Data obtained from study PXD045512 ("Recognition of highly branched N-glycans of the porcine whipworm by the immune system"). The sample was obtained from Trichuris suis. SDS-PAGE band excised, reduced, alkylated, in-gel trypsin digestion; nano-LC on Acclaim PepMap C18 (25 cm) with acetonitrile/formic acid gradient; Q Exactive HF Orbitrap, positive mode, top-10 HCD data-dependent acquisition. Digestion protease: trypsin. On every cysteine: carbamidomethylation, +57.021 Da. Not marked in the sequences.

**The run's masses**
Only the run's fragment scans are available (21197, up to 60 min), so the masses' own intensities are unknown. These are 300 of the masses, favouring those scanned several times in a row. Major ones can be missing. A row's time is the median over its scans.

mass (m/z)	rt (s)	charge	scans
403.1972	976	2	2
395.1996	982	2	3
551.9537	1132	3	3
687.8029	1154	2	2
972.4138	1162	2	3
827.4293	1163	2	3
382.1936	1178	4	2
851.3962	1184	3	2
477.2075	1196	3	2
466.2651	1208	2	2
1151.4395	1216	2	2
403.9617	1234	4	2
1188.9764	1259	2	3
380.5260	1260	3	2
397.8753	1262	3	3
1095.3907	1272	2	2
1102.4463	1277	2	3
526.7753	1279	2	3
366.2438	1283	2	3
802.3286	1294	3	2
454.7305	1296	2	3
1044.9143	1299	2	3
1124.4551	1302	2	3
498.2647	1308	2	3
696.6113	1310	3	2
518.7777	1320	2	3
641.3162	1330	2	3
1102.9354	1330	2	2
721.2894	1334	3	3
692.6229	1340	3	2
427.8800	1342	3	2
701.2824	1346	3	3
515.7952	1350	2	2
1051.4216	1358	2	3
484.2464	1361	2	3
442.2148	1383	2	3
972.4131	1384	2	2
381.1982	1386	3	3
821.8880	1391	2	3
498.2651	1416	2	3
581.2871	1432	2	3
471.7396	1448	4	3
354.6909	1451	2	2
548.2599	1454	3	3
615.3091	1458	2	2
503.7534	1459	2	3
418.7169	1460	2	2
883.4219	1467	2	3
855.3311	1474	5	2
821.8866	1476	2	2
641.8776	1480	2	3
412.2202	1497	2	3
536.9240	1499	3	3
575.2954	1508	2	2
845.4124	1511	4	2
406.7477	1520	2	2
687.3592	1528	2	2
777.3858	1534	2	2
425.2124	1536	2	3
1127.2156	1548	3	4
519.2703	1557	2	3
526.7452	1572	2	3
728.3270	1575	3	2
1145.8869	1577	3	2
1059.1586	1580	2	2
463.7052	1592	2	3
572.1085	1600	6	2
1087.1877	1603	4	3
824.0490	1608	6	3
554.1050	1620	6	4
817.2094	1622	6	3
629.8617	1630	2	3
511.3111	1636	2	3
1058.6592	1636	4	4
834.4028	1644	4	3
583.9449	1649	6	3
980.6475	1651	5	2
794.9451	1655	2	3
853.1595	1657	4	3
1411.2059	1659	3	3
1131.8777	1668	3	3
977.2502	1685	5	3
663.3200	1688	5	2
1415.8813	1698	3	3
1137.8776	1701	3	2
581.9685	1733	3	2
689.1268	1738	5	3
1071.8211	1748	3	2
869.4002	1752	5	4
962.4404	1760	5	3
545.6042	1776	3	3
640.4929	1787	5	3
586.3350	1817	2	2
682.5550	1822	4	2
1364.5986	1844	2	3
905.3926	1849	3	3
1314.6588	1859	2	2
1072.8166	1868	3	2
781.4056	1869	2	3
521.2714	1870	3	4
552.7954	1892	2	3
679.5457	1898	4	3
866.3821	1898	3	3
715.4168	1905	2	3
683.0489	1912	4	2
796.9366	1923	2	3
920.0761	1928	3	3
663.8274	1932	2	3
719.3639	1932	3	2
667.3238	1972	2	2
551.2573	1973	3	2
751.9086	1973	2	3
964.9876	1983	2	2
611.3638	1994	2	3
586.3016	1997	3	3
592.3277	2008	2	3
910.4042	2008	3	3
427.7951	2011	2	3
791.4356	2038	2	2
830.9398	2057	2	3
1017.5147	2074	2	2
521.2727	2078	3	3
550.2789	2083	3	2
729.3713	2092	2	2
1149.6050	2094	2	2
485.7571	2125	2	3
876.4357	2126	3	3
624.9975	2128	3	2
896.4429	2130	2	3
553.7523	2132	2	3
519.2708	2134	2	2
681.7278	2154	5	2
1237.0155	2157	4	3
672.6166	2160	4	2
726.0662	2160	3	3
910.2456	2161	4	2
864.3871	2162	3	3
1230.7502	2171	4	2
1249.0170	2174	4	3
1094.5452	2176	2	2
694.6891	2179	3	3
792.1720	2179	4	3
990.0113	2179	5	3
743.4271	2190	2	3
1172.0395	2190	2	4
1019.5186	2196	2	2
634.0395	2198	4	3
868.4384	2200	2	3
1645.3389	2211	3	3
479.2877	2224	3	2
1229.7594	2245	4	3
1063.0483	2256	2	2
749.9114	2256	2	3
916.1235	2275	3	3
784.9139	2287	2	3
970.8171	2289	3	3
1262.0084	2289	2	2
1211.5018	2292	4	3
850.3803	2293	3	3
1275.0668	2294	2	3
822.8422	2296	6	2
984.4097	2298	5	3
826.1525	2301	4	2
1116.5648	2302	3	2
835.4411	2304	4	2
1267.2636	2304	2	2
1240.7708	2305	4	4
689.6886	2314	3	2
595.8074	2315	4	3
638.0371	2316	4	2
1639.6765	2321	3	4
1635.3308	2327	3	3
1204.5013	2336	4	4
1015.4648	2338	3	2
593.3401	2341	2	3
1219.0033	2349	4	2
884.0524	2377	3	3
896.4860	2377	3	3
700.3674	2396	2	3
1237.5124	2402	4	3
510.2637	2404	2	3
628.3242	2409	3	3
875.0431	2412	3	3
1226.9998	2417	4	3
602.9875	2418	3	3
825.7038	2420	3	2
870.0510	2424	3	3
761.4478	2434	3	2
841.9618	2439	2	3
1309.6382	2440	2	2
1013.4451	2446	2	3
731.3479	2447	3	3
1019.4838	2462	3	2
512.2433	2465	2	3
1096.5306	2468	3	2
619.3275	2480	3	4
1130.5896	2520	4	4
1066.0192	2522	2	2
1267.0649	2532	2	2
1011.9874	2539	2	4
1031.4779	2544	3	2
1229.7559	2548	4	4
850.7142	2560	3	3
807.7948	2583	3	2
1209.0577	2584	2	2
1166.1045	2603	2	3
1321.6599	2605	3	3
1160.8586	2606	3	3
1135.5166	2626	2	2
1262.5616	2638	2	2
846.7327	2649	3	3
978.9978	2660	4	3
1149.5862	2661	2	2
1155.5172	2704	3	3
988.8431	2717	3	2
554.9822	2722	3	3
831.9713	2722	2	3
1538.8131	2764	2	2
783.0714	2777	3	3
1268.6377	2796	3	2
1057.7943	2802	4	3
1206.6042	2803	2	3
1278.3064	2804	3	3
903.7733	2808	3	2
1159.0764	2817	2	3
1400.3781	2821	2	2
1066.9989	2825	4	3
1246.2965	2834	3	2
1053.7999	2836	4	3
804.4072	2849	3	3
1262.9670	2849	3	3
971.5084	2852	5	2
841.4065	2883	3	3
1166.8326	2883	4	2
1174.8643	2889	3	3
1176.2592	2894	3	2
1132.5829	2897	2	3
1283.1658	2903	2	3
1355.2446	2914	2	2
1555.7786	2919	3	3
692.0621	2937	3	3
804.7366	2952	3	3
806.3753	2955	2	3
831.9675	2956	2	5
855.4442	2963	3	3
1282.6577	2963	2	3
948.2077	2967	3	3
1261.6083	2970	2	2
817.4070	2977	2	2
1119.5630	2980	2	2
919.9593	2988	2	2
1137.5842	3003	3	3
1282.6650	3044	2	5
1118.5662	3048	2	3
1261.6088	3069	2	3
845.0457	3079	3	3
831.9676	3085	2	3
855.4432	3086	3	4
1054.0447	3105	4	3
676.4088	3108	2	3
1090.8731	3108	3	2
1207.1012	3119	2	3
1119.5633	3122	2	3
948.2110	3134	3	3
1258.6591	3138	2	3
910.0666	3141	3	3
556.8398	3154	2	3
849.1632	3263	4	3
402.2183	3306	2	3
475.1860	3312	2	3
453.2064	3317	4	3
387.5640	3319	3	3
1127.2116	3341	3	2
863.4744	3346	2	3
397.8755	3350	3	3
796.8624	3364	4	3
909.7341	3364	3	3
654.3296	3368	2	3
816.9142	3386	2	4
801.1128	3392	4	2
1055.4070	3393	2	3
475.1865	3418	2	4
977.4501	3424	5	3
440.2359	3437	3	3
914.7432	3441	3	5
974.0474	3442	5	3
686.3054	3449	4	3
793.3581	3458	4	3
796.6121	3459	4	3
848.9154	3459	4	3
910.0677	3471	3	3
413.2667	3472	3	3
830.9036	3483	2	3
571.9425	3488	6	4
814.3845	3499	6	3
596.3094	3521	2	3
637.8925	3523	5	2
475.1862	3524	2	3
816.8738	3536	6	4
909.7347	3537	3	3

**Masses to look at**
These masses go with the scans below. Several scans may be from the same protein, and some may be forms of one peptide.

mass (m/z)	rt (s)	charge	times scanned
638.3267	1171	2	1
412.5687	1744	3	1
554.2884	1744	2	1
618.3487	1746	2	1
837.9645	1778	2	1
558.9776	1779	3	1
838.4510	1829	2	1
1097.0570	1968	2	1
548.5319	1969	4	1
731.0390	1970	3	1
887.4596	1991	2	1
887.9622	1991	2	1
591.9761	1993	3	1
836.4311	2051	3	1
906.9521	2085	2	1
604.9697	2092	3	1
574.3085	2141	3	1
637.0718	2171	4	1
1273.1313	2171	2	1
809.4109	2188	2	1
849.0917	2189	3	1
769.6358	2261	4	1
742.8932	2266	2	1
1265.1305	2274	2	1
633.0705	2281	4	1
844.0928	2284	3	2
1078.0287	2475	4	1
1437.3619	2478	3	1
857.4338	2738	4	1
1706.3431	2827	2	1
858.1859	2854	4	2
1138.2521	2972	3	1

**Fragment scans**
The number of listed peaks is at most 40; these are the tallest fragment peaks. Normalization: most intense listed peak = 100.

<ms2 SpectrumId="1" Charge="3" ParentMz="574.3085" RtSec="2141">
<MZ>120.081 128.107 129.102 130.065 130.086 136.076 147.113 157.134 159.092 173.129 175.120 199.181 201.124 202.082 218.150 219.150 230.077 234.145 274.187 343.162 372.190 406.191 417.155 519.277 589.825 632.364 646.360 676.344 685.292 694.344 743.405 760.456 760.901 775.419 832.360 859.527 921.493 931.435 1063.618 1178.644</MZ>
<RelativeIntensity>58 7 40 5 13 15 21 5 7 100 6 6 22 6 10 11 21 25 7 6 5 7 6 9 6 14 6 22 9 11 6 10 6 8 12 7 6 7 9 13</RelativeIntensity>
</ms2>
Peak annotations:
- 147.11: y1
- 234.15: y2
- 406.19: y4
- 519.28: y5
- 632.36: y6
- 760.46: y7
- 859.53: y8
- 1063.62: y10
- 1178.64: y11
- 589.83: y11++
- 646.36: y12++
- 760.90: y14++
- 201.12: b2
- 129.10: y1-H2O
- 130.09: y1-NH3
- 173.13: a2
- 202.08: ND-CO internal
- 230.08: ND internal
- 343.16: NDI internal
- 120.08: imm(F)
Top candidate: TVNDIDGFVKILGDSK
Reliability: 0.99
Protein: Dihydrolipoyl dehydrogenase (M513_06698, A0A085M5K5)

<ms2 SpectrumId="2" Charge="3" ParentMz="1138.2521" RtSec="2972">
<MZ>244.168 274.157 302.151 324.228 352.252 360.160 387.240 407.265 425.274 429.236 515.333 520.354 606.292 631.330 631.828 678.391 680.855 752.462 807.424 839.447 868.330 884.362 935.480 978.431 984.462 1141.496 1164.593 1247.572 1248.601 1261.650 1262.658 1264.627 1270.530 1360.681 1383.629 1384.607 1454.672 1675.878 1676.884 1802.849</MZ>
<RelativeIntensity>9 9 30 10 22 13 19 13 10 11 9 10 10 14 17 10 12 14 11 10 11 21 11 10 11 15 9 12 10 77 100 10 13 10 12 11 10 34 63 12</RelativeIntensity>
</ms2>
Peak annotations:
- 978.43: y9
- 1141.50: y10
- 1270.53: y11
- 1383.63: y12
- 1454.67: y13
- 1360.68: b14
- 680.86: b14++
Top candidate: ILGAHVIGPNAGEMIAEAVIALEYGASCEDIAR with an M+2 precursor
Reliability: 0.60
Protein: Dihydrolipoyl dehydrogenase (M513_06698, A0A085M5K5), if the peptide is right

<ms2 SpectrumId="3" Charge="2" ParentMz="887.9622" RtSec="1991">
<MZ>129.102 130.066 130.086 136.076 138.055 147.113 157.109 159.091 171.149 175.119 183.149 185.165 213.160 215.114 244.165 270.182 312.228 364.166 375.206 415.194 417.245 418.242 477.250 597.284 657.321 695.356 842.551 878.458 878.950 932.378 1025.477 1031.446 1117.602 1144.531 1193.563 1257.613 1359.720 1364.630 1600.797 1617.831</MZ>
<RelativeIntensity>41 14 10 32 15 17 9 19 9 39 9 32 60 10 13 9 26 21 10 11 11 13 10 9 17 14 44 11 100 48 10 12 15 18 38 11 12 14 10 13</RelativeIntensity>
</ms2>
Peak annotations:
- 175.12: y1
- 418.24: y4
- 842.55: y8
- 1117.60: y10
- 1359.72: y12
- 1617.83: y14
- 415.19: b3
- 657.32: b5
- 932.38: b7
- 1031.45: b8
- 1144.53: b9
- 1257.61: b10
- 157.11: y1-H2O
- 215.11: y2-NH3
- 1600.80: y14-NH3
- 878.46: precursor-H2O++
- 878.95: precursor-NH3++
- 185.17: VL-CO internal
- 213.16: VL internal
Top candidate: REELECDVLLVSVGR with an M+1 precursor
Reliability: 0.99
Protein: Dihydrolipoyl dehydrogenase (M513_06698, A0A085M5K5)

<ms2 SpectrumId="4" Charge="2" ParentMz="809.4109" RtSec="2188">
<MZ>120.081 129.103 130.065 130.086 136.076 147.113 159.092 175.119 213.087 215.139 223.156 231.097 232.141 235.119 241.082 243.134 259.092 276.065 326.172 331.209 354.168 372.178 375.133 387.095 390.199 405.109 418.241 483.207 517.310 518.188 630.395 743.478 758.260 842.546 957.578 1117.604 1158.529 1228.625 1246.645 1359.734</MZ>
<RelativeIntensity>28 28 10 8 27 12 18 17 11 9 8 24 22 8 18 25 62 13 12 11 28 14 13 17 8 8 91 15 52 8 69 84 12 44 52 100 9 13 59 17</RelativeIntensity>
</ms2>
Peak annotations:
- 175.12: y1
- 232.14: y2
- 331.21: y3
- 418.24: y4
- 517.31: y5
- 630.40: y6
- 743.48: y7
- 842.55: y8
- 957.58: y9
- 1117.60: y10
- 1246.65: y11
- 1359.73: y12
- 259.09: b2
- 372.18: b3
- 241.08: b2-H2O
- 354.17: b3-H2O
- 483.21: b4-H2O
- 758.26: b6-H2O
- 231.10: a2
- 215.14: EL-CO internal
- 243.13: EL internal
- 276.07: CD internal
- 375.13: CDV internal
- 387.10: ECD-H2O internal
- 405.11: ECD internal
- 518.19: LECD internal
Top candidate: EELECDVLLVSVGR
Reliability: 0.99
Protein: Dihydrolipoyl dehydrogenase (M513_06698, A0A085M5K5)

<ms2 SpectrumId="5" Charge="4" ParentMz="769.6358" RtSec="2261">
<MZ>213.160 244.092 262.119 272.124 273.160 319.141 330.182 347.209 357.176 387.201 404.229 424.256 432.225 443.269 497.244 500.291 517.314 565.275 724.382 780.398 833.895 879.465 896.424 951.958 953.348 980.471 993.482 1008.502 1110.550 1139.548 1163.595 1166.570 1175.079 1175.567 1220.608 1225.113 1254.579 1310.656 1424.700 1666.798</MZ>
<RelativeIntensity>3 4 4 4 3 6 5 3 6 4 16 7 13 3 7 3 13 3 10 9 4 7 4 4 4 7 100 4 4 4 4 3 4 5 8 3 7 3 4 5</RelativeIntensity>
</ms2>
Peak annotations:
- 565.28: y4
- 780.40: y6
- 879.47: y7
- 1008.50: y8
- 1139.55: y9
- 1254.58: y10
- 1424.70: y12
- 1666.80: y15
- 833.90: y15++
- 951.96: y17++
- 980.47: y18++
- 1110.55: y20++
- 1175.08: y21++
- 357.18: b4
- 1310.66: b13
- 1166.57: y21-NH3++
- 244.09: GAD internal
Top candidate: LGADVTAVEFLGHVGGQGIDMEVSKNFER
Reliability: 0.99
Protein: Dihydrolipoyl dehydrogenase (M513_06698, A0A085M5K5)

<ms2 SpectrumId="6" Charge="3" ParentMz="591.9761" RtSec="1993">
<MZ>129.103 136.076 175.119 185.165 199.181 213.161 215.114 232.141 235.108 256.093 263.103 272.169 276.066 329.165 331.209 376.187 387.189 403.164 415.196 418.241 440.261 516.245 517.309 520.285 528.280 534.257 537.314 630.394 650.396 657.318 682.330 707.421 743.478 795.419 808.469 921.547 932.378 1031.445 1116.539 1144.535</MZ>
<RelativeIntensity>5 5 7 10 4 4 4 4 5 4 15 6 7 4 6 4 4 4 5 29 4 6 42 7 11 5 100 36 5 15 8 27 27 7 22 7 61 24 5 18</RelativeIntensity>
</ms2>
Against scan 4, the neutral mass is about 156.10 Da heavier. The peaks in common include scan 4's y1, y2, y3, y4, y5, y6 and y7. Shifted by that mass: scan 4's b2 to 415.20 (b3 here), b3 to 528.28 (b4 here).
Peak annotations:
- 175.12: y1
- 232.14: y2
- 331.21: y3
- 418.24: y4
- 517.31: y5
- 630.39: y6
- 743.48: y7
- 415.20: b3
- 528.28: b4
- 657.32: b5
- 329.17: b5++
- 932.38: b7
- 1031.45: b8
- 1144.54: b9
- 215.11: y2-NH3
- 1116.54: a9
- 185.17: VL-CO internal
- 213.16: VL internal
- 276.07: CD internal
- 403.16: LEC internal
Top candidate: REELECDVLLVSVGR
Reliability: 0.99
Protein: Dihydrolipoyl dehydrogenase (M513_06698, A0A085M5K5)
Further peaks fit a co-eluting peptide: FDLTGIPPAPR/2 at m/z 592.33, with b2 263.10, b3 376.19, y4 440.26, b5 534.26, y5 537.31, y6 650.40, y7 707.42, y8 808.47, y9 921.55

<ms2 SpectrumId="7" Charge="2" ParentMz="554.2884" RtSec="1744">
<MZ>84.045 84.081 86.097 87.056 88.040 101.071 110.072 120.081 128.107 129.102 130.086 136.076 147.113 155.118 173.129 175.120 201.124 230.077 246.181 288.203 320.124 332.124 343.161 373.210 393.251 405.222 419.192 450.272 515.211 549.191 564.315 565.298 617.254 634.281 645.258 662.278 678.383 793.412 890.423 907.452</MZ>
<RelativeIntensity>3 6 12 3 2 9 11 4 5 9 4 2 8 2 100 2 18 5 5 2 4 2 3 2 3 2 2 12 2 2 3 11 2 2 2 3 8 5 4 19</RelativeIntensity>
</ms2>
Against scan 1, the neutral mass is about 613.34 Da lighter. Recurring here: that scan's b2 and y1. Shifted by that mass: that scan's y8 to 246.18 (y2 here), y10 to 450.27 (y4 here), y11 to 565.30 (y5 here).
Peak annotations:
- 147.11: y1
- 246.18: y2
- 393.25: y3
- 450.27: y4
- 565.30: y5
- 678.38: y6
- 793.41: y7
- 907.45: y8
- 201.12: b2
- 129.10: y1-H2O
- 130.09: y1-NH3
- 890.42: y8-NH3
- 173.13: a2
- 230.08: ND internal
- 320.12: DGF internal
- 343.16: NDI internal
- 419.19: DGFV internal
- 84.08: imm(K-NH3)
- 86.10: imm(L/I)
- 87.06: imm(N)
- 88.04: imm(D)
- 120.08: imm(F)
Top candidate: TVNDIDGFVK
Reliability: 0.99
Protein: Dihydrolipoyl dehydrogenase (M513_06698, A0A085M5K5)

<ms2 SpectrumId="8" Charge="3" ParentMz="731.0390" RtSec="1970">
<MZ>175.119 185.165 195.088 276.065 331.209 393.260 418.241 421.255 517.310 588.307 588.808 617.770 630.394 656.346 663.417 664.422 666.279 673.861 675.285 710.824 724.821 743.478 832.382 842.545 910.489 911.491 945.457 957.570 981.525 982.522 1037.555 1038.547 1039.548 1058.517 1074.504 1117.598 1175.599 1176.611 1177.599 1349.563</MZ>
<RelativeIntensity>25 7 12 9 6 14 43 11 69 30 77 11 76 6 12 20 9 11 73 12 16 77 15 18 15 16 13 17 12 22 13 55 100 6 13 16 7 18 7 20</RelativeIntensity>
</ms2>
Compared with scan 6, the neutral mass is about 417.19 Da heavier. Recurring here: that scan's y1, y3, y4, y5, y6 and y7. Moved by the same mass: that scan's b3 to 832.38 (b7 here), b4 to 945.46 (b8 here), b5 to 1074.50 (b9 here), b7 to 1349.56 (b11 here).
Peak annotations:
- 175.12: y1
- 331.21: y3
- 418.24: y4
- 517.31: y5
- 630.39: y6
- 743.48: y7
- 842.55: y8
- 957.57: y9
- 1117.60: y10
- 1038.55: y18++
- 832.38: b7
- 945.46: b8
- 1074.50: b9
- 617.77: b10++
- 1349.56: b11
- 675.29: b11++
- 724.82: b12++
- 666.28: b11-H2O++
- 276.07: CD internal
Top candidate: DSSKREELECDVLLVSVGR
Reliability: 0.99
Protein: Dihydrolipoyl dehydrogenase (M513_06698, A0A085M5K5)

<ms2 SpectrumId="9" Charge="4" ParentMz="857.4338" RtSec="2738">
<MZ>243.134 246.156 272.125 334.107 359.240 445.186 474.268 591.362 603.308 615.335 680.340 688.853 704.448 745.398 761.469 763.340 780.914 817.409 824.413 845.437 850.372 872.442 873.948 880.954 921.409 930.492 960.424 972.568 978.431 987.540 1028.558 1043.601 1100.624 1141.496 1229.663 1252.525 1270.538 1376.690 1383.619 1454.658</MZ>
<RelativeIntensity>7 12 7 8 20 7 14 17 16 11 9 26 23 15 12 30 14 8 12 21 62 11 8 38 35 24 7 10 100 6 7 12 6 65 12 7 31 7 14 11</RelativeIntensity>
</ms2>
Peak annotations:
- 246.16: y2
- 359.24: y3
- 474.27: y4
- 603.31: y5
- 763.34: y6
- 850.37: y7
- 921.41: y8
- 978.43: y9
- 1141.50: y10
- 1270.54: y11
- 1383.62: y12
- 1454.66: y13
- 591.36: b6
- 704.45: b7
- 761.47: b8
- 972.57: b10
- 1043.60: b11
- 1100.62: b12
- 1229.66: b13
- 615.34: b13++
- 1376.69: b14
- 688.85: b14++
- 745.40: b15++
- 780.91: b16++
- 845.44: b17++
- 880.95: b18++
- 930.49: b19++
- 960.42: y9-H2O
- 1252.53: y11-H2O
- 680.34: b14-NH3++
- 872.44: b18-NH3++
- 243.13: LE internal
- 272.13: AEA internal
- 334.11: GEM[Oxidation] internal
Top candidate: ILGAHVIGPNAGEM[Oxidation]IAEAVIALEYGASCEDIAR
Reliability: 0.99
Protein: Dihydrolipoyl dehydrogenase (M513_06698, A0A085M5K5)

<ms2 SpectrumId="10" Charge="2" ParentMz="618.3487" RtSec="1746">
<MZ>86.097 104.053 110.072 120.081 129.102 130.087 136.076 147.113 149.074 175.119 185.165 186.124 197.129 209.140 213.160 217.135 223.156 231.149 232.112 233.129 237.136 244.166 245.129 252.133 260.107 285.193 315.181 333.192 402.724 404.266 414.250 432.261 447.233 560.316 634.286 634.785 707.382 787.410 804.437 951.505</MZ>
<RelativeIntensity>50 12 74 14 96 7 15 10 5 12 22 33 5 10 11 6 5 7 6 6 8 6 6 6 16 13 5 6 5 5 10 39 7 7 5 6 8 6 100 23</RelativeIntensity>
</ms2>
Peak annotations:
- 175.12: y1
- 447.23: y4
- 560.32: y5
- 707.38: y6
- 804.44: y7
- 402.72: y7++
- 951.51: y8
- 285.19: b3
- 432.26: b4
- 787.41: y7-NH3
- 414.25: b4-H2O
- 129.10: a2
- 404.27: a4
- 186.12: GK internal
- 217.14: FP-CO internal
- 245.13: FP internal
- 333.19: GKF internal
- 86.10: imm(L/I)
- 120.08: imm(F)
Top candidate: VGKFPFLANSR
Reliability: 0.99
Protein: Dihydrolipoyl dehydrogenase (M513_06698, A0A085M5K5)

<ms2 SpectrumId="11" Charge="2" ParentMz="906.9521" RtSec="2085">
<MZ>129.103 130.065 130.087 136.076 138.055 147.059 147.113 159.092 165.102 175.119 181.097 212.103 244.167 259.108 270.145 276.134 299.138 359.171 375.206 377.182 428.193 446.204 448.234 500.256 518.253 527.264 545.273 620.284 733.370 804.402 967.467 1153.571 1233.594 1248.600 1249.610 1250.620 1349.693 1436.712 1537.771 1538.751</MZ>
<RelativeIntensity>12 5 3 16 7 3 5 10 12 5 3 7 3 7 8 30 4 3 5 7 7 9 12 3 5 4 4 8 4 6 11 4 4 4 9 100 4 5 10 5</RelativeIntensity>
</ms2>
Peak annotations:
- 175.12: y1
- 448.23: y3
- 620.28: y5
- 733.37: y6
- 804.40: y7
- 967.47: y8
- 1153.57: y10
- 1349.69: y12
- 1436.71: y13
- 1537.77: y14
- 276.13: b2
- 377.18: b3
- 259.11: b2-NH3
- 359.17: b3-H2O
- 446.20: b4-H2O
- 545.27: b5-H2O
- 136.08: imm(Y)
Top candidate: FQTSVPSVYAIGDCIR
Reliability: 0.99
Protein: Dihydrolipoyl dehydrogenase (M513_06698, A0A085M5K5)

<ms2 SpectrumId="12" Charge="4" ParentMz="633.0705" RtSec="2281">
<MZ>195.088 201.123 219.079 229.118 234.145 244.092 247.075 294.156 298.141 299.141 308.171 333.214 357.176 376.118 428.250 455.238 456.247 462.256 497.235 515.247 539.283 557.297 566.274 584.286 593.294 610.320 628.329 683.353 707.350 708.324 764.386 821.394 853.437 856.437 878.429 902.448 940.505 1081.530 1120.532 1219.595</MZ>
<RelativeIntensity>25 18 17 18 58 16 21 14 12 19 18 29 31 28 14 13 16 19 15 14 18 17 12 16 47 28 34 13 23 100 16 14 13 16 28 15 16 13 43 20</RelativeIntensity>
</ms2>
Relative to scan 5, the neutral mass is about 546.26 Da lighter. Recurring here: that scan's b4. Shifted by that mass, divided by the ion's charge: scan 5's y9 to 593.29 (y5 here), y10 to 708.32 (y6 here), y12 to 878.43 (y8 here), y15 to 1120.53 (y11 here), y18++ to 707.35 (y14++ here).
Peak annotations:
- 234.15: y2
- 333.21: y3
- 462.26: y4
- 593.29: y5
- 708.32: y6
- 821.39: y7
- 878.43: y8
- 1120.53: y11
- 1219.60: y12
- 707.35: y14++
- 357.18: b4
- 456.25: b5
- 557.30: b6
- 628.33: b7
- 856.44: b9
- 539.28: b6-H2O
- 610.32: b7-H2O
- 428.25: a5
- 195.09: GH internal
- 201.12: VT internal
- 219.08: DM-CO internal
- 229.12: VE internal
- 244.09: GAD internal
- 247.08: DM internal
- 294.16: GHV internal
- 308.17: LGH internal
- 376.12: DME internal
- 455.24: FLGH internal
Top candidate: LGADVTAVEFLGHVGGQGIDMEVSK
Reliability: 0.99
Protein: Dihydrolipoyl dehydrogenase (M513_06698, A0A085M5K5)

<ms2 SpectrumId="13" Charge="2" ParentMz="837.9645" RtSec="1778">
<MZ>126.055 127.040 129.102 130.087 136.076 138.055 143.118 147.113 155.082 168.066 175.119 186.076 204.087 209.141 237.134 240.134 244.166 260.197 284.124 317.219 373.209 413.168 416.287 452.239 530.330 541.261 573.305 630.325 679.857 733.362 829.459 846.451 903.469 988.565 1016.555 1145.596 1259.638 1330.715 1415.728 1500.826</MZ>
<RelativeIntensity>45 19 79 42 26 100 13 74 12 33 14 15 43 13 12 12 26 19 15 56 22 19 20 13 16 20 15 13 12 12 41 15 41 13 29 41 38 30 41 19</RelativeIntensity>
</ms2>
Peak annotations:
- 147.11: y1
- 260.20: y2
- 317.22: y3
- 416.29: y4
- 530.33: y5
- 733.36: b6
- 846.45: b7
- 903.47: b8
- 452.24: b8++
- 1016.56: b9
- 1145.60: b10
- 573.31: b10++
- 1259.64: b11
- 630.33: b11++
- 679.86: b12++
- 1415.73: b13
- 129.10: y1-H2O
- 130.09: y1-NH3
- 237.13: b2-NH3
- 988.57: a9
- 136.08: imm(Y)
Top candidate: RPYTTNLGLENVGIK
Reliability: 0.99
Protein: Dihydrolipoyl dehydrogenase (M513_06698, A0A085M5K5)

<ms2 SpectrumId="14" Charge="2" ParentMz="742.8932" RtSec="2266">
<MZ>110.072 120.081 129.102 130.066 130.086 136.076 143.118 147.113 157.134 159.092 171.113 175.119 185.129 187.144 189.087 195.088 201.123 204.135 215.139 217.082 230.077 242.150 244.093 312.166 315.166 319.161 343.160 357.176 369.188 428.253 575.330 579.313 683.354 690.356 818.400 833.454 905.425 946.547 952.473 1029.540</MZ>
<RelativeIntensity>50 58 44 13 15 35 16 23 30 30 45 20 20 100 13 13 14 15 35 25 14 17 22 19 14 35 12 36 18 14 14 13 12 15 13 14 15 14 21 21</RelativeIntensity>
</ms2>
Peak annotations:
- 312.17: y3
- 369.19: y4
- 1029.54: y10
- 171.11: b2
- 242.15: b3
- 357.18: b4
- 143.12: a2
- 244.09: GAD internal
- 343.16: GADV internal
- 110.07: imm(H)
- 120.08: imm(F)
Top candidate: LGADVTAVEFLGHVG
Reliability: 0.85
Protein: Dihydrolipoyl dehydrogenase (M513_06698, A0A085M5K5)

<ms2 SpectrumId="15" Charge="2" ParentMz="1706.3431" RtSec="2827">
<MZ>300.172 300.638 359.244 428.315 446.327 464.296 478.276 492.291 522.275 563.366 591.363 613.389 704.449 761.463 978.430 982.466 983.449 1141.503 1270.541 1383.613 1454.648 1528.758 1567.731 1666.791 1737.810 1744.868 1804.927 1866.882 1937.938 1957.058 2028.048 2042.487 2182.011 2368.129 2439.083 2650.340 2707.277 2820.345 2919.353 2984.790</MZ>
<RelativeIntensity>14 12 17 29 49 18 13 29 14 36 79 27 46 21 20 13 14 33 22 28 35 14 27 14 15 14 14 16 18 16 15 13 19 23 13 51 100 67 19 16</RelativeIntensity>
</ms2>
Peak annotations:
- 359.24: y3
- 978.43: y9
- 1141.50: y10
- 1270.54: y11
- 1383.61: y12
- 1454.65: y13
- 1567.73: y14
- 1666.79: y15
- 1866.88: y17
- 1937.94: y18
- 2182.01: y20
- 2368.13: y22
- 2707.28: y26
- 2820.35: y27
- 1528.76: y29++
- 492.29: b5
- 591.36: b6
- 704.45: b7
- 761.46: b8
- 1957.06: b20
- 464.30: a5
- 563.37: a6
Top candidate: ILGAHVIGPNAGEMIAEAVIALEYGASCEDIAR with an M+1 precursor
Reliability: 0.90
Protein: Dihydrolipoyl dehydrogenase (M513_06698, A0A085M5K5)

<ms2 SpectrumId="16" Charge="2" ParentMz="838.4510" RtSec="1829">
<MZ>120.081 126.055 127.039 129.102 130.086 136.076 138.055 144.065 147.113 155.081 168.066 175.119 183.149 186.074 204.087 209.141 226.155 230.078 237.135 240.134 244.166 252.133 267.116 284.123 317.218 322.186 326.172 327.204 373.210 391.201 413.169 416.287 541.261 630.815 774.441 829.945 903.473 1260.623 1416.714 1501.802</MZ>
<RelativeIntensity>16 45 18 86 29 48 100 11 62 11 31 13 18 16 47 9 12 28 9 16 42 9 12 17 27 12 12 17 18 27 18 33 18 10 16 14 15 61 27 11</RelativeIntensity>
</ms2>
Against scan 13, the neutral mass is about 0.97 Da heavier. The peaks in common include scan 13's b8, y1, y3 and y4. Shifted by that mass, divided by the ion's charge: that scan's b11 to 1260.62, b11++ to 630.82, b13 to 1416.71.
Peak annotations:
- 147.11: y1
- 317.22: y3
- 416.29: y4
- 903.47: b8
- 1260.62: b11
- 630.82: b11++
- 1416.71: b13
- 129.10: y1-H2O
- 130.09: y1-NH3
- 1501.80: y14-H2O
- 237.14: b2-NH3
- 829.95: precursor-NH3++
- 136.08: imm(Y)
Top candidate: RPYTTNLGLEN[Deamidated]VGIK
Reliability: 0.85
Protein: Dihydrolipoyl dehydrogenase (M513_06698, A0A085M5K5)

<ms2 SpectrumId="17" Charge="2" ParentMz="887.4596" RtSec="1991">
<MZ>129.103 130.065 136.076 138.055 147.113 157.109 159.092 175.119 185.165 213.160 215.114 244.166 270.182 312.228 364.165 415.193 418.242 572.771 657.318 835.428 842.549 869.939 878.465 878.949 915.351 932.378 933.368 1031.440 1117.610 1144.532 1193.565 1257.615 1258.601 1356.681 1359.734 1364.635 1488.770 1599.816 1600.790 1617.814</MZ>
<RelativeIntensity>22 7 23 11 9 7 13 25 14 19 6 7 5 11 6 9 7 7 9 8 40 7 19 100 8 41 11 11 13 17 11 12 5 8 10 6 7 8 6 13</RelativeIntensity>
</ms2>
The same neutral mass as scan 6, in a different charge state and at about the same time. Shared peaks include that scan's b3, b5, b7, b8, b9, y1 and y4.
Peak annotations:
- 175.12: y1
- 418.24: y4
- 842.55: y8
- 1117.61: y10
- 1359.73: y12
- 1488.77: y13
- 1617.81: y14
- 415.19: b3
- 657.32: b5
- 932.38: b7
- 1031.44: b8
- 1144.53: b9
- 572.77: b9++
- 1257.62: b10
- 1356.68: b11
- 1599.82: b14
- 157.11: y1-H2O
- 215.11: y2-NH3
- 1600.79: y14-NH3
- 915.35: b7-NH3
- 878.47: precursor-H2O++
- 878.95: precursor-NH3++
- 185.17: VL-CO internal
- 213.16: VL internal
Top candidate: REELECDVLLVSVGR
Reliability: 0.99
Protein: Dihydrolipoyl dehydrogenase (M513_06698, A0A085M5K5)

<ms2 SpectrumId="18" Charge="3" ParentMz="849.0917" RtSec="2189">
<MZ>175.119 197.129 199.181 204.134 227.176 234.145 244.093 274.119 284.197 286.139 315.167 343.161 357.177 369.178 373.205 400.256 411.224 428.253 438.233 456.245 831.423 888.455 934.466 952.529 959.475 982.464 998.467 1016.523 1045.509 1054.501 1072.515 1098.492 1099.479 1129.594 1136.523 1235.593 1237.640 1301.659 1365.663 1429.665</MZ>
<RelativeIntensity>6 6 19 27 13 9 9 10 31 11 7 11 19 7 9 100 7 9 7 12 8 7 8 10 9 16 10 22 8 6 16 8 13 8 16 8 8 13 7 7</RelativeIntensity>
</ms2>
Against scan 12, this peptide measures about 16.00 Da heavier. Shared peaks include that scan's b4, b5 and y2. Shifted by that mass: that scan's y11 to 1136.52, y12 to 1235.59.
Peak annotations:
- 234.15: y2
- 1136.52: y11
- 1235.59: y12
- 1429.67: y14
- 959.48: y18++
- 1045.51: y20++
- 357.18: b4
- 456.25: b5
- 438.23: b5-H2O
- 428.25: a5
Top candidate: LGADVTAVEFLGHVGGQGIDM[Oxidation]EVSK
Reliability: 0.90
Protein: Dihydrolipoyl dehydrogenase (M513_06698, A0A085M5K5)
Further peaks fit a co-eluting peptide: ILGLGDLGANGM[Oxidation]GIPVGK/2 at m/z 849.47, with y2 204.13, b2 227.18, b3 284.20, y4 400.26, y9 888.46, y11 1016.52, y14 1301.66

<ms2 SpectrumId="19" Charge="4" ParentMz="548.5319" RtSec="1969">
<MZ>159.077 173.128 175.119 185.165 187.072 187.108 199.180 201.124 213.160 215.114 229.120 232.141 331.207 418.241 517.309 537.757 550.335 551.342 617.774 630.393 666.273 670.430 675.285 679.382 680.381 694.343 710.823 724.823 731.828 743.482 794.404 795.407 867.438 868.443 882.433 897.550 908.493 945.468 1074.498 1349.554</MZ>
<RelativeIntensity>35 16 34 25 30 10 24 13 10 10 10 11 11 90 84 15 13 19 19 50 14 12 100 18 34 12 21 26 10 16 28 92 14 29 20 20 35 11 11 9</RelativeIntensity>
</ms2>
Same neutral mass as scan 8, at another charge and at about the same time. Shared peaks include scan 8's b11++, b12++, y1, y3, y4, y5, y6 and y7.
Peak annotations:
- 175.12: y1
- 232.14: y2
- 331.21: y3
- 418.24: y4
- 517.31: y5
- 630.39: y6
- 743.48: y7
- 945.47: b8
- 1074.50: b9
- 537.76: b9++
- 617.77: b10++
- 1349.55: b11
- 675.29: b11++
- 724.82: b12++
- 215.11: y2-NH3
- 666.27: b11-H2O++
- 185.17: VL-CO internal
- 187.11: VS internal
- 213.16: VL internal
Top candidate: DSSKREELECDVLLVSVGR
Reliability: 0.99
Protein: Dihydrolipoyl dehydrogenase (M513_06698, A0A085M5K5)

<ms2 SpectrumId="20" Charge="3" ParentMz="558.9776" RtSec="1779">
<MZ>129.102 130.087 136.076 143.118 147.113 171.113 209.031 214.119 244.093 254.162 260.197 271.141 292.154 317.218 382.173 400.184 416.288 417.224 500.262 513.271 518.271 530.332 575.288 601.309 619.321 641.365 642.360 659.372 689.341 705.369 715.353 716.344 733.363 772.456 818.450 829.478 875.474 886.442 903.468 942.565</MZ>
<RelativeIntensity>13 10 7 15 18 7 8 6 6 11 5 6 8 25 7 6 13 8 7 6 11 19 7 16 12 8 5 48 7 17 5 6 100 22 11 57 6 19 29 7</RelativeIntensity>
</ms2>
The same neutral mass as scan 13, at another charge and at about the same time. The peaks in common include scan 13's b6, b8, y1, y2, y3, y4 and y5.
Peak annotations:
- 147.11: y1
- 260.20: y2
- 317.22: y3
- 416.29: y4
- 530.33: y5
- 659.37: y6
- 772.46: y7
- 829.48: y8
- 942.57: y9
- 254.16: b2
- 417.22: b3
- 518.27: b4
- 619.32: b5
- 733.36: b6
- 903.47: b8
- 129.10: y1-H2O
- 130.09: y1-NH3
- 641.37: y6-H2O
- 500.26: b4-H2O
- 601.31: b5-H2O
- 715.35: b6-H2O
- 886.44: b8-NH3
- 705.37: a6
- 875.47: a8
- 143.12: LG-CO internal
- 171.11: LG internal
- 214.12: NV internal
- 244.09: EN internal
- 271.14: NVG internal
- 400.18: ENVG internal
- 136.08: imm(Y)
Top candidate: RPYTTNLGLENVGIK
Reliability: 0.99
Protein: Dihydrolipoyl dehydrogenase (M513_06698, A0A085M5K5)

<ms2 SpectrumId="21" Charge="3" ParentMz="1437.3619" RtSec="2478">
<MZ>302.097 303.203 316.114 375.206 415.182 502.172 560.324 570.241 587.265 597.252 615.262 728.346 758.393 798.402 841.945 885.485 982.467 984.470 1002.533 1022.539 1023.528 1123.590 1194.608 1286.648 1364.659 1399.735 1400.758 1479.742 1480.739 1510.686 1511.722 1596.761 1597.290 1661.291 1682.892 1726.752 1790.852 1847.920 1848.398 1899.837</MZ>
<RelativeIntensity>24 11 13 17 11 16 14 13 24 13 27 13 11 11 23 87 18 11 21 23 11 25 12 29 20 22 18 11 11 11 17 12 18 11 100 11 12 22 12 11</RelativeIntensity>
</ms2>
Peak annotations:
- 303.20: y3
- 560.32: y5
- 885.49: y8
- 1022.54: y9
- 1123.59: y10
- 1286.65: y11
- 1399.74: y12
- 1682.89: y15
- 841.95: y15++
- 1597.29: y29++
- 1847.92: y33++
- 316.11: b3
- 502.17: b5
- 615.26: b6
- 728.35: b7
- 597.25: b6-H2O
- 587.27: a6
- 302.10: DEG internal
- 415.18: DEGI internal
Top candidate: AEDEGILCVEGIN[Deamidated]GGPVHIDYNCIPSVIYTHPEVAWVGK with an M+1 precursor
Reliability: 0.70
Lower-ranked matches: AEDEGILCVEGINGGPVHIDYN[Deamidated]CIPSVIYTHPEVAWVGK with an M+1 precursor (confidence 0.15); AEDEGILCVEGINGGPVHIDYNCIPSVIYTHPEVAWVGK with an M+2 precursor (confidence 0.05)
Either deamidation, or the instrument picked a heavier isotope.
Protein: Dihydrolipoyl dehydrogenase (M513_06698, A0A085M5K5)

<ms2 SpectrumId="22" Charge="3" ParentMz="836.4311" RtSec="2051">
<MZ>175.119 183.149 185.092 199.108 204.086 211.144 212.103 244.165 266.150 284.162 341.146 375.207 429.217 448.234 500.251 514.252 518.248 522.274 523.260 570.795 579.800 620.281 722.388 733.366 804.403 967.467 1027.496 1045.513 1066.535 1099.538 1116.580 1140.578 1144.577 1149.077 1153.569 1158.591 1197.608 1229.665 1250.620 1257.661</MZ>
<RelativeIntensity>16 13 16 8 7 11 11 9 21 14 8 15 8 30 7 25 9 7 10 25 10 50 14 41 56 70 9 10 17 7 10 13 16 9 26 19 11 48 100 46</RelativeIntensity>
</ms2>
Relative to scan 11, this peptide measures about 694.38 Da heavier. Shared peaks include that scan's y1, y3, y5, y6, y7, y8 and y10.
Peak annotations:
- 175.12: y1
- 448.23: y3
- 620.28: y5
- 733.37: y6
- 804.40: y7
- 967.47: y8
- 1066.54: y9
- 1153.57: y10
- 1250.62: y11
- 1099.54: y19++
- 1149.08: y20++
- 1197.61: y21++
- 211.14: b2
- 1158.59: b10
- 579.80: b10++
- 1257.66: b11
- 1140.58: b10-H2O
- 570.80: b10-H2O++
- 183.15: a2
- 1229.67: a11
- 185.09: PS internal
- 266.15: SVP-H2O internal
- 284.16: SVP internal
Top candidate: IPVNDRFQTSVPSVYAIGDCIR
Reliability: 0.99
Protein: Dihydrolipoyl dehydrogenase (M513_06698, A0A085M5K5)

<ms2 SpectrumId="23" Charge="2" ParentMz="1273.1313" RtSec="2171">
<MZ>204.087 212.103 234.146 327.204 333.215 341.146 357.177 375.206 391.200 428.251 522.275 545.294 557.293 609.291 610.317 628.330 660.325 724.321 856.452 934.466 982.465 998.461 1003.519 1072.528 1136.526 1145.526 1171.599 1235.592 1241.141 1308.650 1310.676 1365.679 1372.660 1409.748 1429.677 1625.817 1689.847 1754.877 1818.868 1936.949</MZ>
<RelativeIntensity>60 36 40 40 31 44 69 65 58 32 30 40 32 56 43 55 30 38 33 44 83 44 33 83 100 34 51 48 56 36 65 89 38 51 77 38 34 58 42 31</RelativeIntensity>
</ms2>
The same neutral mass as scan 18, at another charge and at about the same time. Shared peaks include that scan's b4, y2, y11, y12 and y14.
Peak annotations:
- 234.15: y2
- 333.22: y3
- 609.29: y5
- 724.32: y6
- 1136.53: y11
- 1235.59: y12
- 1372.66: y13
- 1429.68: y14
- 1689.85: y16
- 1818.87: y17
- 357.18: b4
- 557.29: b6
- 628.33: b7
- 856.45: b9
- 1003.52: b10
- 1310.68: b13
- 1409.75: b14
- 545.29: y5-CH4SO
- 660.33: y6-CH4SO
- 1072.53: y11-CH4SO
- 1171.60: y12-CH4SO
- 1308.65: y13-CH4SO
- 1365.68: y14-CH4SO
- 1754.88: y17-CH4SO
- 610.32: b7-H2O
- 1241.14: precursor-CH4SO++
Top candidate: LGADVTAVEFLGHVGGQGIDM[Oxidation]EVSK
Reliability: 0.99
Protein: Dihydrolipoyl dehydrogenase (M513_06698, A0A085M5K5)

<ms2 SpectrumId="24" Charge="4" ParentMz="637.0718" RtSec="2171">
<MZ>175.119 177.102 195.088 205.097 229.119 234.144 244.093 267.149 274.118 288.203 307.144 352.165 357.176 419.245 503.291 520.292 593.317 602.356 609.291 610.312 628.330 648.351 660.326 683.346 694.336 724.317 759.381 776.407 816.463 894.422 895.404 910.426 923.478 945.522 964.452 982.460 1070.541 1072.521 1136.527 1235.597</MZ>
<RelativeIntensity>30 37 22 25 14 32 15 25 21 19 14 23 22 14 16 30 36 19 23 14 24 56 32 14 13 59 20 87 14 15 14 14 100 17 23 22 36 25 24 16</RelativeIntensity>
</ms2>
The same neutral mass as scan 18, at another charge and at about the same time. Recurring here: scan 18's b4, y2, y11 and y12.
Peak annotations:
- 234.14: y2
- 609.29: y5
- 724.32: y6
- 894.42: y8
- 1136.53: y11
- 1235.60: y12
- 357.18: b4
- 628.33: b7
- 1072.52: y11-CH4SO
- 244.09: GAD internal
Top candidate: LGADVTAVEFLGHVGGQGIDM[Oxidation]EVSK
Reliability: 0.90
Protein: Dihydrolipoyl dehydrogenase (M513_06698, A0A085M5K5)

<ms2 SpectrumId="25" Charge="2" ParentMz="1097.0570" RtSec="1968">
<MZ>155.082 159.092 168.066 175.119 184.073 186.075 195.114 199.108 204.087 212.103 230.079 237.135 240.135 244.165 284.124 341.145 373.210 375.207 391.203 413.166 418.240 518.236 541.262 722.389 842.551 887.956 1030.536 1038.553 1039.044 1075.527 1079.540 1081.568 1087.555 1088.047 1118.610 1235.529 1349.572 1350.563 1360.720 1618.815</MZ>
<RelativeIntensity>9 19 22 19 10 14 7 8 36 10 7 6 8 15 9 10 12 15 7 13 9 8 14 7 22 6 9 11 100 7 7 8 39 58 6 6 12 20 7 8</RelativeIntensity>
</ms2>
Peak annotations:
- 175.12: y1
- 418.24: y4
- 842.55: y8
- 1038.55: y18++
- 1349.57: b11
- 1087.56: precursor-NH3++
Top candidate: DSSKREELECDVLLVSVGR with an M+2 precursor
Reliability: 0.60
Protein: Dihydrolipoyl dehydrogenase (M513_06698, A0A085M5K5), if the peptide is right

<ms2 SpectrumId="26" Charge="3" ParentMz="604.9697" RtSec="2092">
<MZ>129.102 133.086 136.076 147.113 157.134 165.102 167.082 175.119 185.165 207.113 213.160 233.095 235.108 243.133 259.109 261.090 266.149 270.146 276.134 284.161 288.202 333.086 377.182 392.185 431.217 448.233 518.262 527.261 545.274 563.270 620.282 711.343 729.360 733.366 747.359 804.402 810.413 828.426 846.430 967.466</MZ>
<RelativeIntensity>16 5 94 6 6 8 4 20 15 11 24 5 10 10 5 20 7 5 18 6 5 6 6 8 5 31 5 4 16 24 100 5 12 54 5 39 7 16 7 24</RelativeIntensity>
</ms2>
The same neutral mass as scan 11, at another charge and at about the same time. Recurring here: scan 11's b2, b3, y1, y3, y5, y6, y7 and y8.
Peak annotations:
- 175.12: y1
- 288.20: y2
- 448.23: y3
- 620.28: y5
- 733.37: y6
- 804.40: y7
- 967.47: y8
- 276.13: b2
- 377.18: b3
- 846.43: b8
- 259.11: b2-NH3
- 545.27: b5-H2O
- 729.36: b7-H2O
- 828.43: b8-H2O
- 207.11: YA-CO internal
- 235.11: YA internal
- 266.15: SVP-H2O internal
- 284.16: SVP internal
- 333.09: GDC internal
- 518.26: PSVYA internal
- 136.08: imm(Y)
Top candidate: FQTSVPSVYAIGDCIR
Reliability: 0.99
Protein: Dihydrolipoyl dehydrogenase (M513_06698, A0A085M5K5)

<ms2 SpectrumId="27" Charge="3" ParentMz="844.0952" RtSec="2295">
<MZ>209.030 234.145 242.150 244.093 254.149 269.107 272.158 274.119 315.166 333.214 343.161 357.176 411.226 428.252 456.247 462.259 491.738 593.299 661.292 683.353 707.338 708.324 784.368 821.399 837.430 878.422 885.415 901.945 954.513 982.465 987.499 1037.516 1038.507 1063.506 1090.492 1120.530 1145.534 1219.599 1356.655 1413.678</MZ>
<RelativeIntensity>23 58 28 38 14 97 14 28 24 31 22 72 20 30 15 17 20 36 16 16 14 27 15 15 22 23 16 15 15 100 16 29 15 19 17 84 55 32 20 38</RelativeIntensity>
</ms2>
Peak annotations:
- 234.15: y2
- 333.21: y3
- 462.26: y4
- 593.30: y5
- 708.32: y6
- 821.40: y7
- 878.42: y8
- 1063.51: y10
- 1120.53: y11
- 1219.60: y12
- 1356.66: y13
- 1413.68: y14
- 707.34: y14++
- 837.43: y16++
- 901.95: y17++
- 1037.52: y20++
- 242.15: b3
- 357.18: b4
- 456.25: b5
- 428.25: a5
- 244.09: GAD internal
- 254.15: VTA-H2O internal
- 272.16: VTA internal
- 343.16: GADV internal
Top candidate: LGADVTAVEFLGHVGGQGIDMEVSK with an M+1 precursor
Reliability: 0.99
Protein: Dihydrolipoyl dehydrogenase (M513_06698, A0A085M5K5)

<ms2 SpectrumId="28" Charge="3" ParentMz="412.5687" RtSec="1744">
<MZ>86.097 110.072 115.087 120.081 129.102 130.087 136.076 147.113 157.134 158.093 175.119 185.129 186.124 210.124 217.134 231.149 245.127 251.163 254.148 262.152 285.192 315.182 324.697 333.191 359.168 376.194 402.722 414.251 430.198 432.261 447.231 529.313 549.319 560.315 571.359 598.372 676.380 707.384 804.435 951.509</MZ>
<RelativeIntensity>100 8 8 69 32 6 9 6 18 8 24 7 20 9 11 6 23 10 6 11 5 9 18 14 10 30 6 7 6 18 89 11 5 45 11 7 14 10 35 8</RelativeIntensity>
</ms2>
The same neutral mass as scan 10, in a different charge state and at about the same time. Shared peaks include that scan's b4, y1, y4, y5, y6, y7, y7++ and y8.
Peak annotations:
- 175.12: y1
- 262.15: y2
- 376.19: y3
- 447.23: y4
- 560.32: y5
- 707.38: y6
- 804.44: y7
- 402.72: y7++
- 951.51: y8
- 285.19: b3
- 432.26: b4
- 529.31: b5
- 676.38: b6
- 158.09: y1-NH3
- 245.13: y2-NH3
- 359.17: y3-NH3
- 414.25: b4-H2O
- 129.10: a2
- 157.13: LA-CO internal
- 185.13: LA internal
- 186.12: GK internal
- 333.19: GKF internal
- 86.10: imm(L/I)
- 120.08: imm(F)
Top candidate: VGKFPFLANSR
Reliability: 0.99
Protein: Dihydrolipoyl dehydrogenase (M513_06698, A0A085M5K5)

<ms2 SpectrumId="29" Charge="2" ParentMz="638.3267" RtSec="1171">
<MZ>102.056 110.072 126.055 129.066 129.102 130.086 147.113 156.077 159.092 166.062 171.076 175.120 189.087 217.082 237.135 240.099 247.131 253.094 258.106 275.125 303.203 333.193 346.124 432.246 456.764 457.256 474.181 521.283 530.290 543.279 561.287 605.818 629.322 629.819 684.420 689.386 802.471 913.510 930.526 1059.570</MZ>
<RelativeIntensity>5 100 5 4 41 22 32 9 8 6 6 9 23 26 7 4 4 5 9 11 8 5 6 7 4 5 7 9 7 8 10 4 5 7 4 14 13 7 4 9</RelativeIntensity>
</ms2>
Peak annotations:
- 147.11: y1
- 303.20: y3
- 432.25: y4
- 561.29: y5
- 689.39: y6
- 802.47: y7
- 930.53: y8
- 1059.57: y9
- 530.29: y9++
- 217.08: b2
- 346.12: b3
- 474.18: b4
- 129.10: y1-H2O
- 130.09: y1-NH3
- 543.28: y5-H2O
- 456.76: y8-H2O++
- 457.26: y8-NH3++
- 521.28: y9-H2O++
- 189.09: a2
- 629.32: precursor-H2O++
- 629.82: precursor-NH3++
- 102.06: imm(E)
Top candidate: SEEQLKEEGVK
Reliability: 0.99
Protein: Dihydrolipoyl dehydrogenase (M513_06698, A0A085M5K5)

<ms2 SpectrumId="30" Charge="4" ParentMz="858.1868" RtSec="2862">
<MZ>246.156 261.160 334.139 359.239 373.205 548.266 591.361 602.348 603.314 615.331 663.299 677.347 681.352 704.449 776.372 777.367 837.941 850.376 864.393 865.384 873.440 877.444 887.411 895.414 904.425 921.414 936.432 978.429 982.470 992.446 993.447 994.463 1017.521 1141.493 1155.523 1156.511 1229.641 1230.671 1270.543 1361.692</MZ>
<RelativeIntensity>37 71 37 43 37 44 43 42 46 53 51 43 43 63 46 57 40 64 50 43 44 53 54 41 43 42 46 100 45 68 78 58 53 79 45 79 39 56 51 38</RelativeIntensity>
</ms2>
Peak annotations:
- 246.16: y2
- 359.24: y3
- 603.31: y5
- 850.38: y7
- 921.41: y8
- 978.43: y9
- 1141.49: y10
- 1270.54: y11
- 591.36: b6
- 704.45: b7
- 1229.64: b13
- 615.33: b13++
- 1155.52: y21-NH3++
Top candidate: ILGAHVIGPNAGEM[Oxidation]IAEAVIALEYGASCEDIAR with an M+3 precursor
Reliability: 0.85
Protein: Dihydrolipoyl dehydrogenase (M513_06698, A0A085M5K5)

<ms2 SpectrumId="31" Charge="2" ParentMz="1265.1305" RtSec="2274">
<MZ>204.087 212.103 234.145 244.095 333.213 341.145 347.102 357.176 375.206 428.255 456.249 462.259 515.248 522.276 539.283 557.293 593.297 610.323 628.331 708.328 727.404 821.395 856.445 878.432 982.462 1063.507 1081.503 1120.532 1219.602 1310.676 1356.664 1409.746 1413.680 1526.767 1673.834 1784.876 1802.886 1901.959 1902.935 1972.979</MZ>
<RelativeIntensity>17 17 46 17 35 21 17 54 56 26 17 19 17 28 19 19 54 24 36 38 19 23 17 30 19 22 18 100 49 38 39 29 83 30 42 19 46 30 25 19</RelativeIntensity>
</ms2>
The same neutral mass as scan 12, at another charge and at about the same time. The peaks in common include scan 12's y2, y3, y4, y5, y6, y8, y11 and y12.
Peak annotations:
- 234.15: y2
- 333.21: y3
- 462.26: y4
- 593.30: y5
- 708.33: y6
- 878.43: y8
- 1063.51: y10
- 1120.53: y11
- 1219.60: y12
- 1356.66: y13
- 1413.68: y14
- 1526.77: y15
- 1673.83: y16
- 1802.89: y17
- 1901.96: y18
- 1972.98: y19
- 357.18: b4
- 456.25: b5
- 557.29: b6
- 628.33: b7
- 727.40: b8
- 856.45: b9
- 1310.68: b13
- 1409.75: b14
- 1784.88: y17-H2O
- 539.28: b6-H2O
- 610.32: b7-H2O
- 244.10: GAD internal
Top candidate: LGADVTAVEFLGHVGGQGIDMEVSK
Reliability: 0.99
Protein: Dihydrolipoyl dehydrogenase (M513_06698, A0A085M5K5)

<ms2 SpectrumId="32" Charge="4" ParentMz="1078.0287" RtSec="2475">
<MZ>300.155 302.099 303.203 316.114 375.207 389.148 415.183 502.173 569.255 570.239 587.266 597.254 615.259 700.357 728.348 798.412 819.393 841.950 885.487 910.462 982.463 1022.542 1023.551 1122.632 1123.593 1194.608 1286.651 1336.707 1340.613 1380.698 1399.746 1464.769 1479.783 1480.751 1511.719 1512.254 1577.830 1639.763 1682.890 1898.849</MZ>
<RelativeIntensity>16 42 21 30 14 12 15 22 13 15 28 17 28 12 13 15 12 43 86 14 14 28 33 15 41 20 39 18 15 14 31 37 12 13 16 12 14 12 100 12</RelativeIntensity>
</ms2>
Peak annotations:
- 303.20: y3
- 885.49: y8
- 1022.54: y9
- 1123.59: y10
- 1286.65: y11
- 1399.75: y12
- 1682.89: y15
- 841.95: y15++
- 316.11: b3
- 502.17: b5
- 615.26: b6
- 728.35: b7
- 1511.72: b28++
- 597.25: b6-H2O
- 587.27: a6
- 700.36: a7
- 300.16: EGI internal
- 302.10: DEG internal
- 389.15: CVE internal
- 415.18: DEGI internal
- 1023.55: y9 isotope
Top candidate: AEDEGILCVEGINGGPVHIDYNCIPSVIYTHPEVAWVGK with an M+1 precursor
Reliability: 0.55
Lower-ranked matches: AEDEGILCVEGIN[Deamidated]GGPVHIDYNCIPSVIYTHPEVAWVGK (confidence 0.25)
Protein: Dihydrolipoyl dehydrogenase (M513_06698, A0A085M5K5)

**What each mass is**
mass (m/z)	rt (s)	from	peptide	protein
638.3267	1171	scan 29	SEEQLKEEGVK	Dihydrolipoyl dehydrogenase (A0A085M5K5)
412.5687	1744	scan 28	VGKFPFLANSR	Dihydrolipoyl dehydrogenase (A0A085M5K5)
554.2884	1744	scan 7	TVNDIDGFVK	Dihydrolipoyl dehydrogenase (A0A085M5K5)
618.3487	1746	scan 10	VGKFPFLANSR	Dihydrolipoyl dehydrogenase (A0A085M5K5)
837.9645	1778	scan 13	RPYTTNLGLENVGIK	Dihydrolipoyl dehydrogenase (A0A085M5K5)
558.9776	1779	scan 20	RPYTTNLGLENVGIK	Dihydrolipoyl dehydrogenase (A0A085M5K5)
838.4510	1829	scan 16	RPYTTNLGLEN[Deamidated]VGIK	Dihydrolipoyl dehydrogenase (A0A085M5K5)
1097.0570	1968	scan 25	DSSKREELECDVLLVSVGR with an M+2 precursor (uncertain)	Dihydrolipoyl dehydrogenase (A0A085M5K5), if the peptide is right
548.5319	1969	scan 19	DSSKREELECDVLLVSVGR	Dihydrolipoyl dehydrogenase (A0A085M5K5)
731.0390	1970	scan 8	DSSKREELECDVLLVSVGR	Dihydrolipoyl dehydrogenase (A0A085M5K5)
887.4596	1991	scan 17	REELECDVLLVSVGR	Dihydrolipoyl dehydrogenase (A0A085M5K5)
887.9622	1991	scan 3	REELECDVLLVSVGR with an M+1 precursor	Dihydrolipoyl dehydrogenase (A0A085M5K5)
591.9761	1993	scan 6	REELECDVLLVSVGR	Dihydrolipoyl dehydrogenase (A0A085M5K5)
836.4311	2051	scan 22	IPVNDRFQTSVPSVYAIGDCIR	Dihydrolipoyl dehydrogenase (A0A085M5K5)
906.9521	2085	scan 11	FQTSVPSVYAIGDCIR	Dihydrolipoyl dehydrogenase (A0A085M5K5)
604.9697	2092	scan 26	FQTSVPSVYAIGDCIR	Dihydrolipoyl dehydrogenase (A0A085M5K5)
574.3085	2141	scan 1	TVNDIDGFVKILGDSK	Dihydrolipoyl dehydrogenase (A0A085M5K5)
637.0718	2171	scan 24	LGADVTAVEFLGHVGGQGIDM[Oxidation]EVSK	Dihydrolipoyl dehydrogenase (A0A085M5K5)
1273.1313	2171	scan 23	LGADVTAVEFLGHVGGQGIDM[Oxidation]EVSK	Dihydrolipoyl dehydrogenase (A0A085M5K5)
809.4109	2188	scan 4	EELECDVLLVSVGR	Dihydrolipoyl dehydrogenase (A0A085M5K5)
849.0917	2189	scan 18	LGADVTAVEFLGHVGGQGIDM[Oxidation]EVSK	Dihydrolipoyl dehydrogenase (A0A085M5K5)
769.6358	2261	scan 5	LGADVTAVEFLGHVGGQGIDMEVSKNFER	Dihydrolipoyl dehydrogenase (A0A085M5K5)
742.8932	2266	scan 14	LGADVTAVEFLGHVG	Dihydrolipoyl dehydrogenase (A0A085M5K5)
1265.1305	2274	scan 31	LGADVTAVEFLGHVGGQGIDMEVSK	Dihydrolipoyl dehydrogenase (A0A085M5K5)
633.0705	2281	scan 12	LGADVTAVEFLGHVGGQGIDMEVSK	Dihydrolipoyl dehydrogenase (A0A085M5K5)
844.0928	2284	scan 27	LGADVTAVEFLGHVGGQGIDMEVSK with an M+1 precursor	Dihydrolipoyl dehydrogenase (A0A085M5K5)
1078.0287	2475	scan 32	AEDEGILCVEGINGGPVHIDYNCIPSVIYTHPEVAWVGK with an M+1 precursor (modification uncertain)	Dihydrolipoyl dehydrogenase (A0A085M5K5)
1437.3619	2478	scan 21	AEDEGILCVEGIN[Deamidated]GGPVHIDYNCIPSVIYTHPEVAWVGK with an M+1 precursor (uncertain)	Dihydrolipoyl dehydrogenase (A0A085M5K5)
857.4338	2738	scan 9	ILGAHVIGPNAGEM[Oxidation]IAEAVIALEYGASCEDIAR	Dihydrolipoyl dehydrogenase (A0A085M5K5)
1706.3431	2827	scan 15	ILGAHVIGPNAGEMIAEAVIALEYGASCEDIAR with an M+1 precursor	Dihydrolipoyl dehydrogenase (A0A085M5K5)
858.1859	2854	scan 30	ILGAHVIGPNAGEM[Oxidation]IAEAVIALEYGASCEDIAR with an M+3 precursor	Dihydrolipoyl dehydrogenase (A0A085M5K5)
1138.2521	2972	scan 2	ILGAHVIGPNAGEMIAEAVIALEYGASCEDIAR with an M+2 precursor (uncertain)	Dihydrolipoyl dehydrogenase (A0A085M5K5), if the peptide is right

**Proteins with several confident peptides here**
- Scans 1, 3, 4, 5, 6, 7, 8, 9, 10, 11, 12, 13, 14, 15, 16, 17, 18, 19, 20, 21, 22, 23, 24, 26, 27, 28, 29, 30, 31 and 32: 15 peptides of Dihydrolipoyl dehydrogenase (M513_06698, A0A085M5K5). These scans cover residues 226-254, 288-321, 328-349, 357-406, 409-419, 422-437 and 441-473 of its 501 residues. Scans 2 and 25 may belong here too.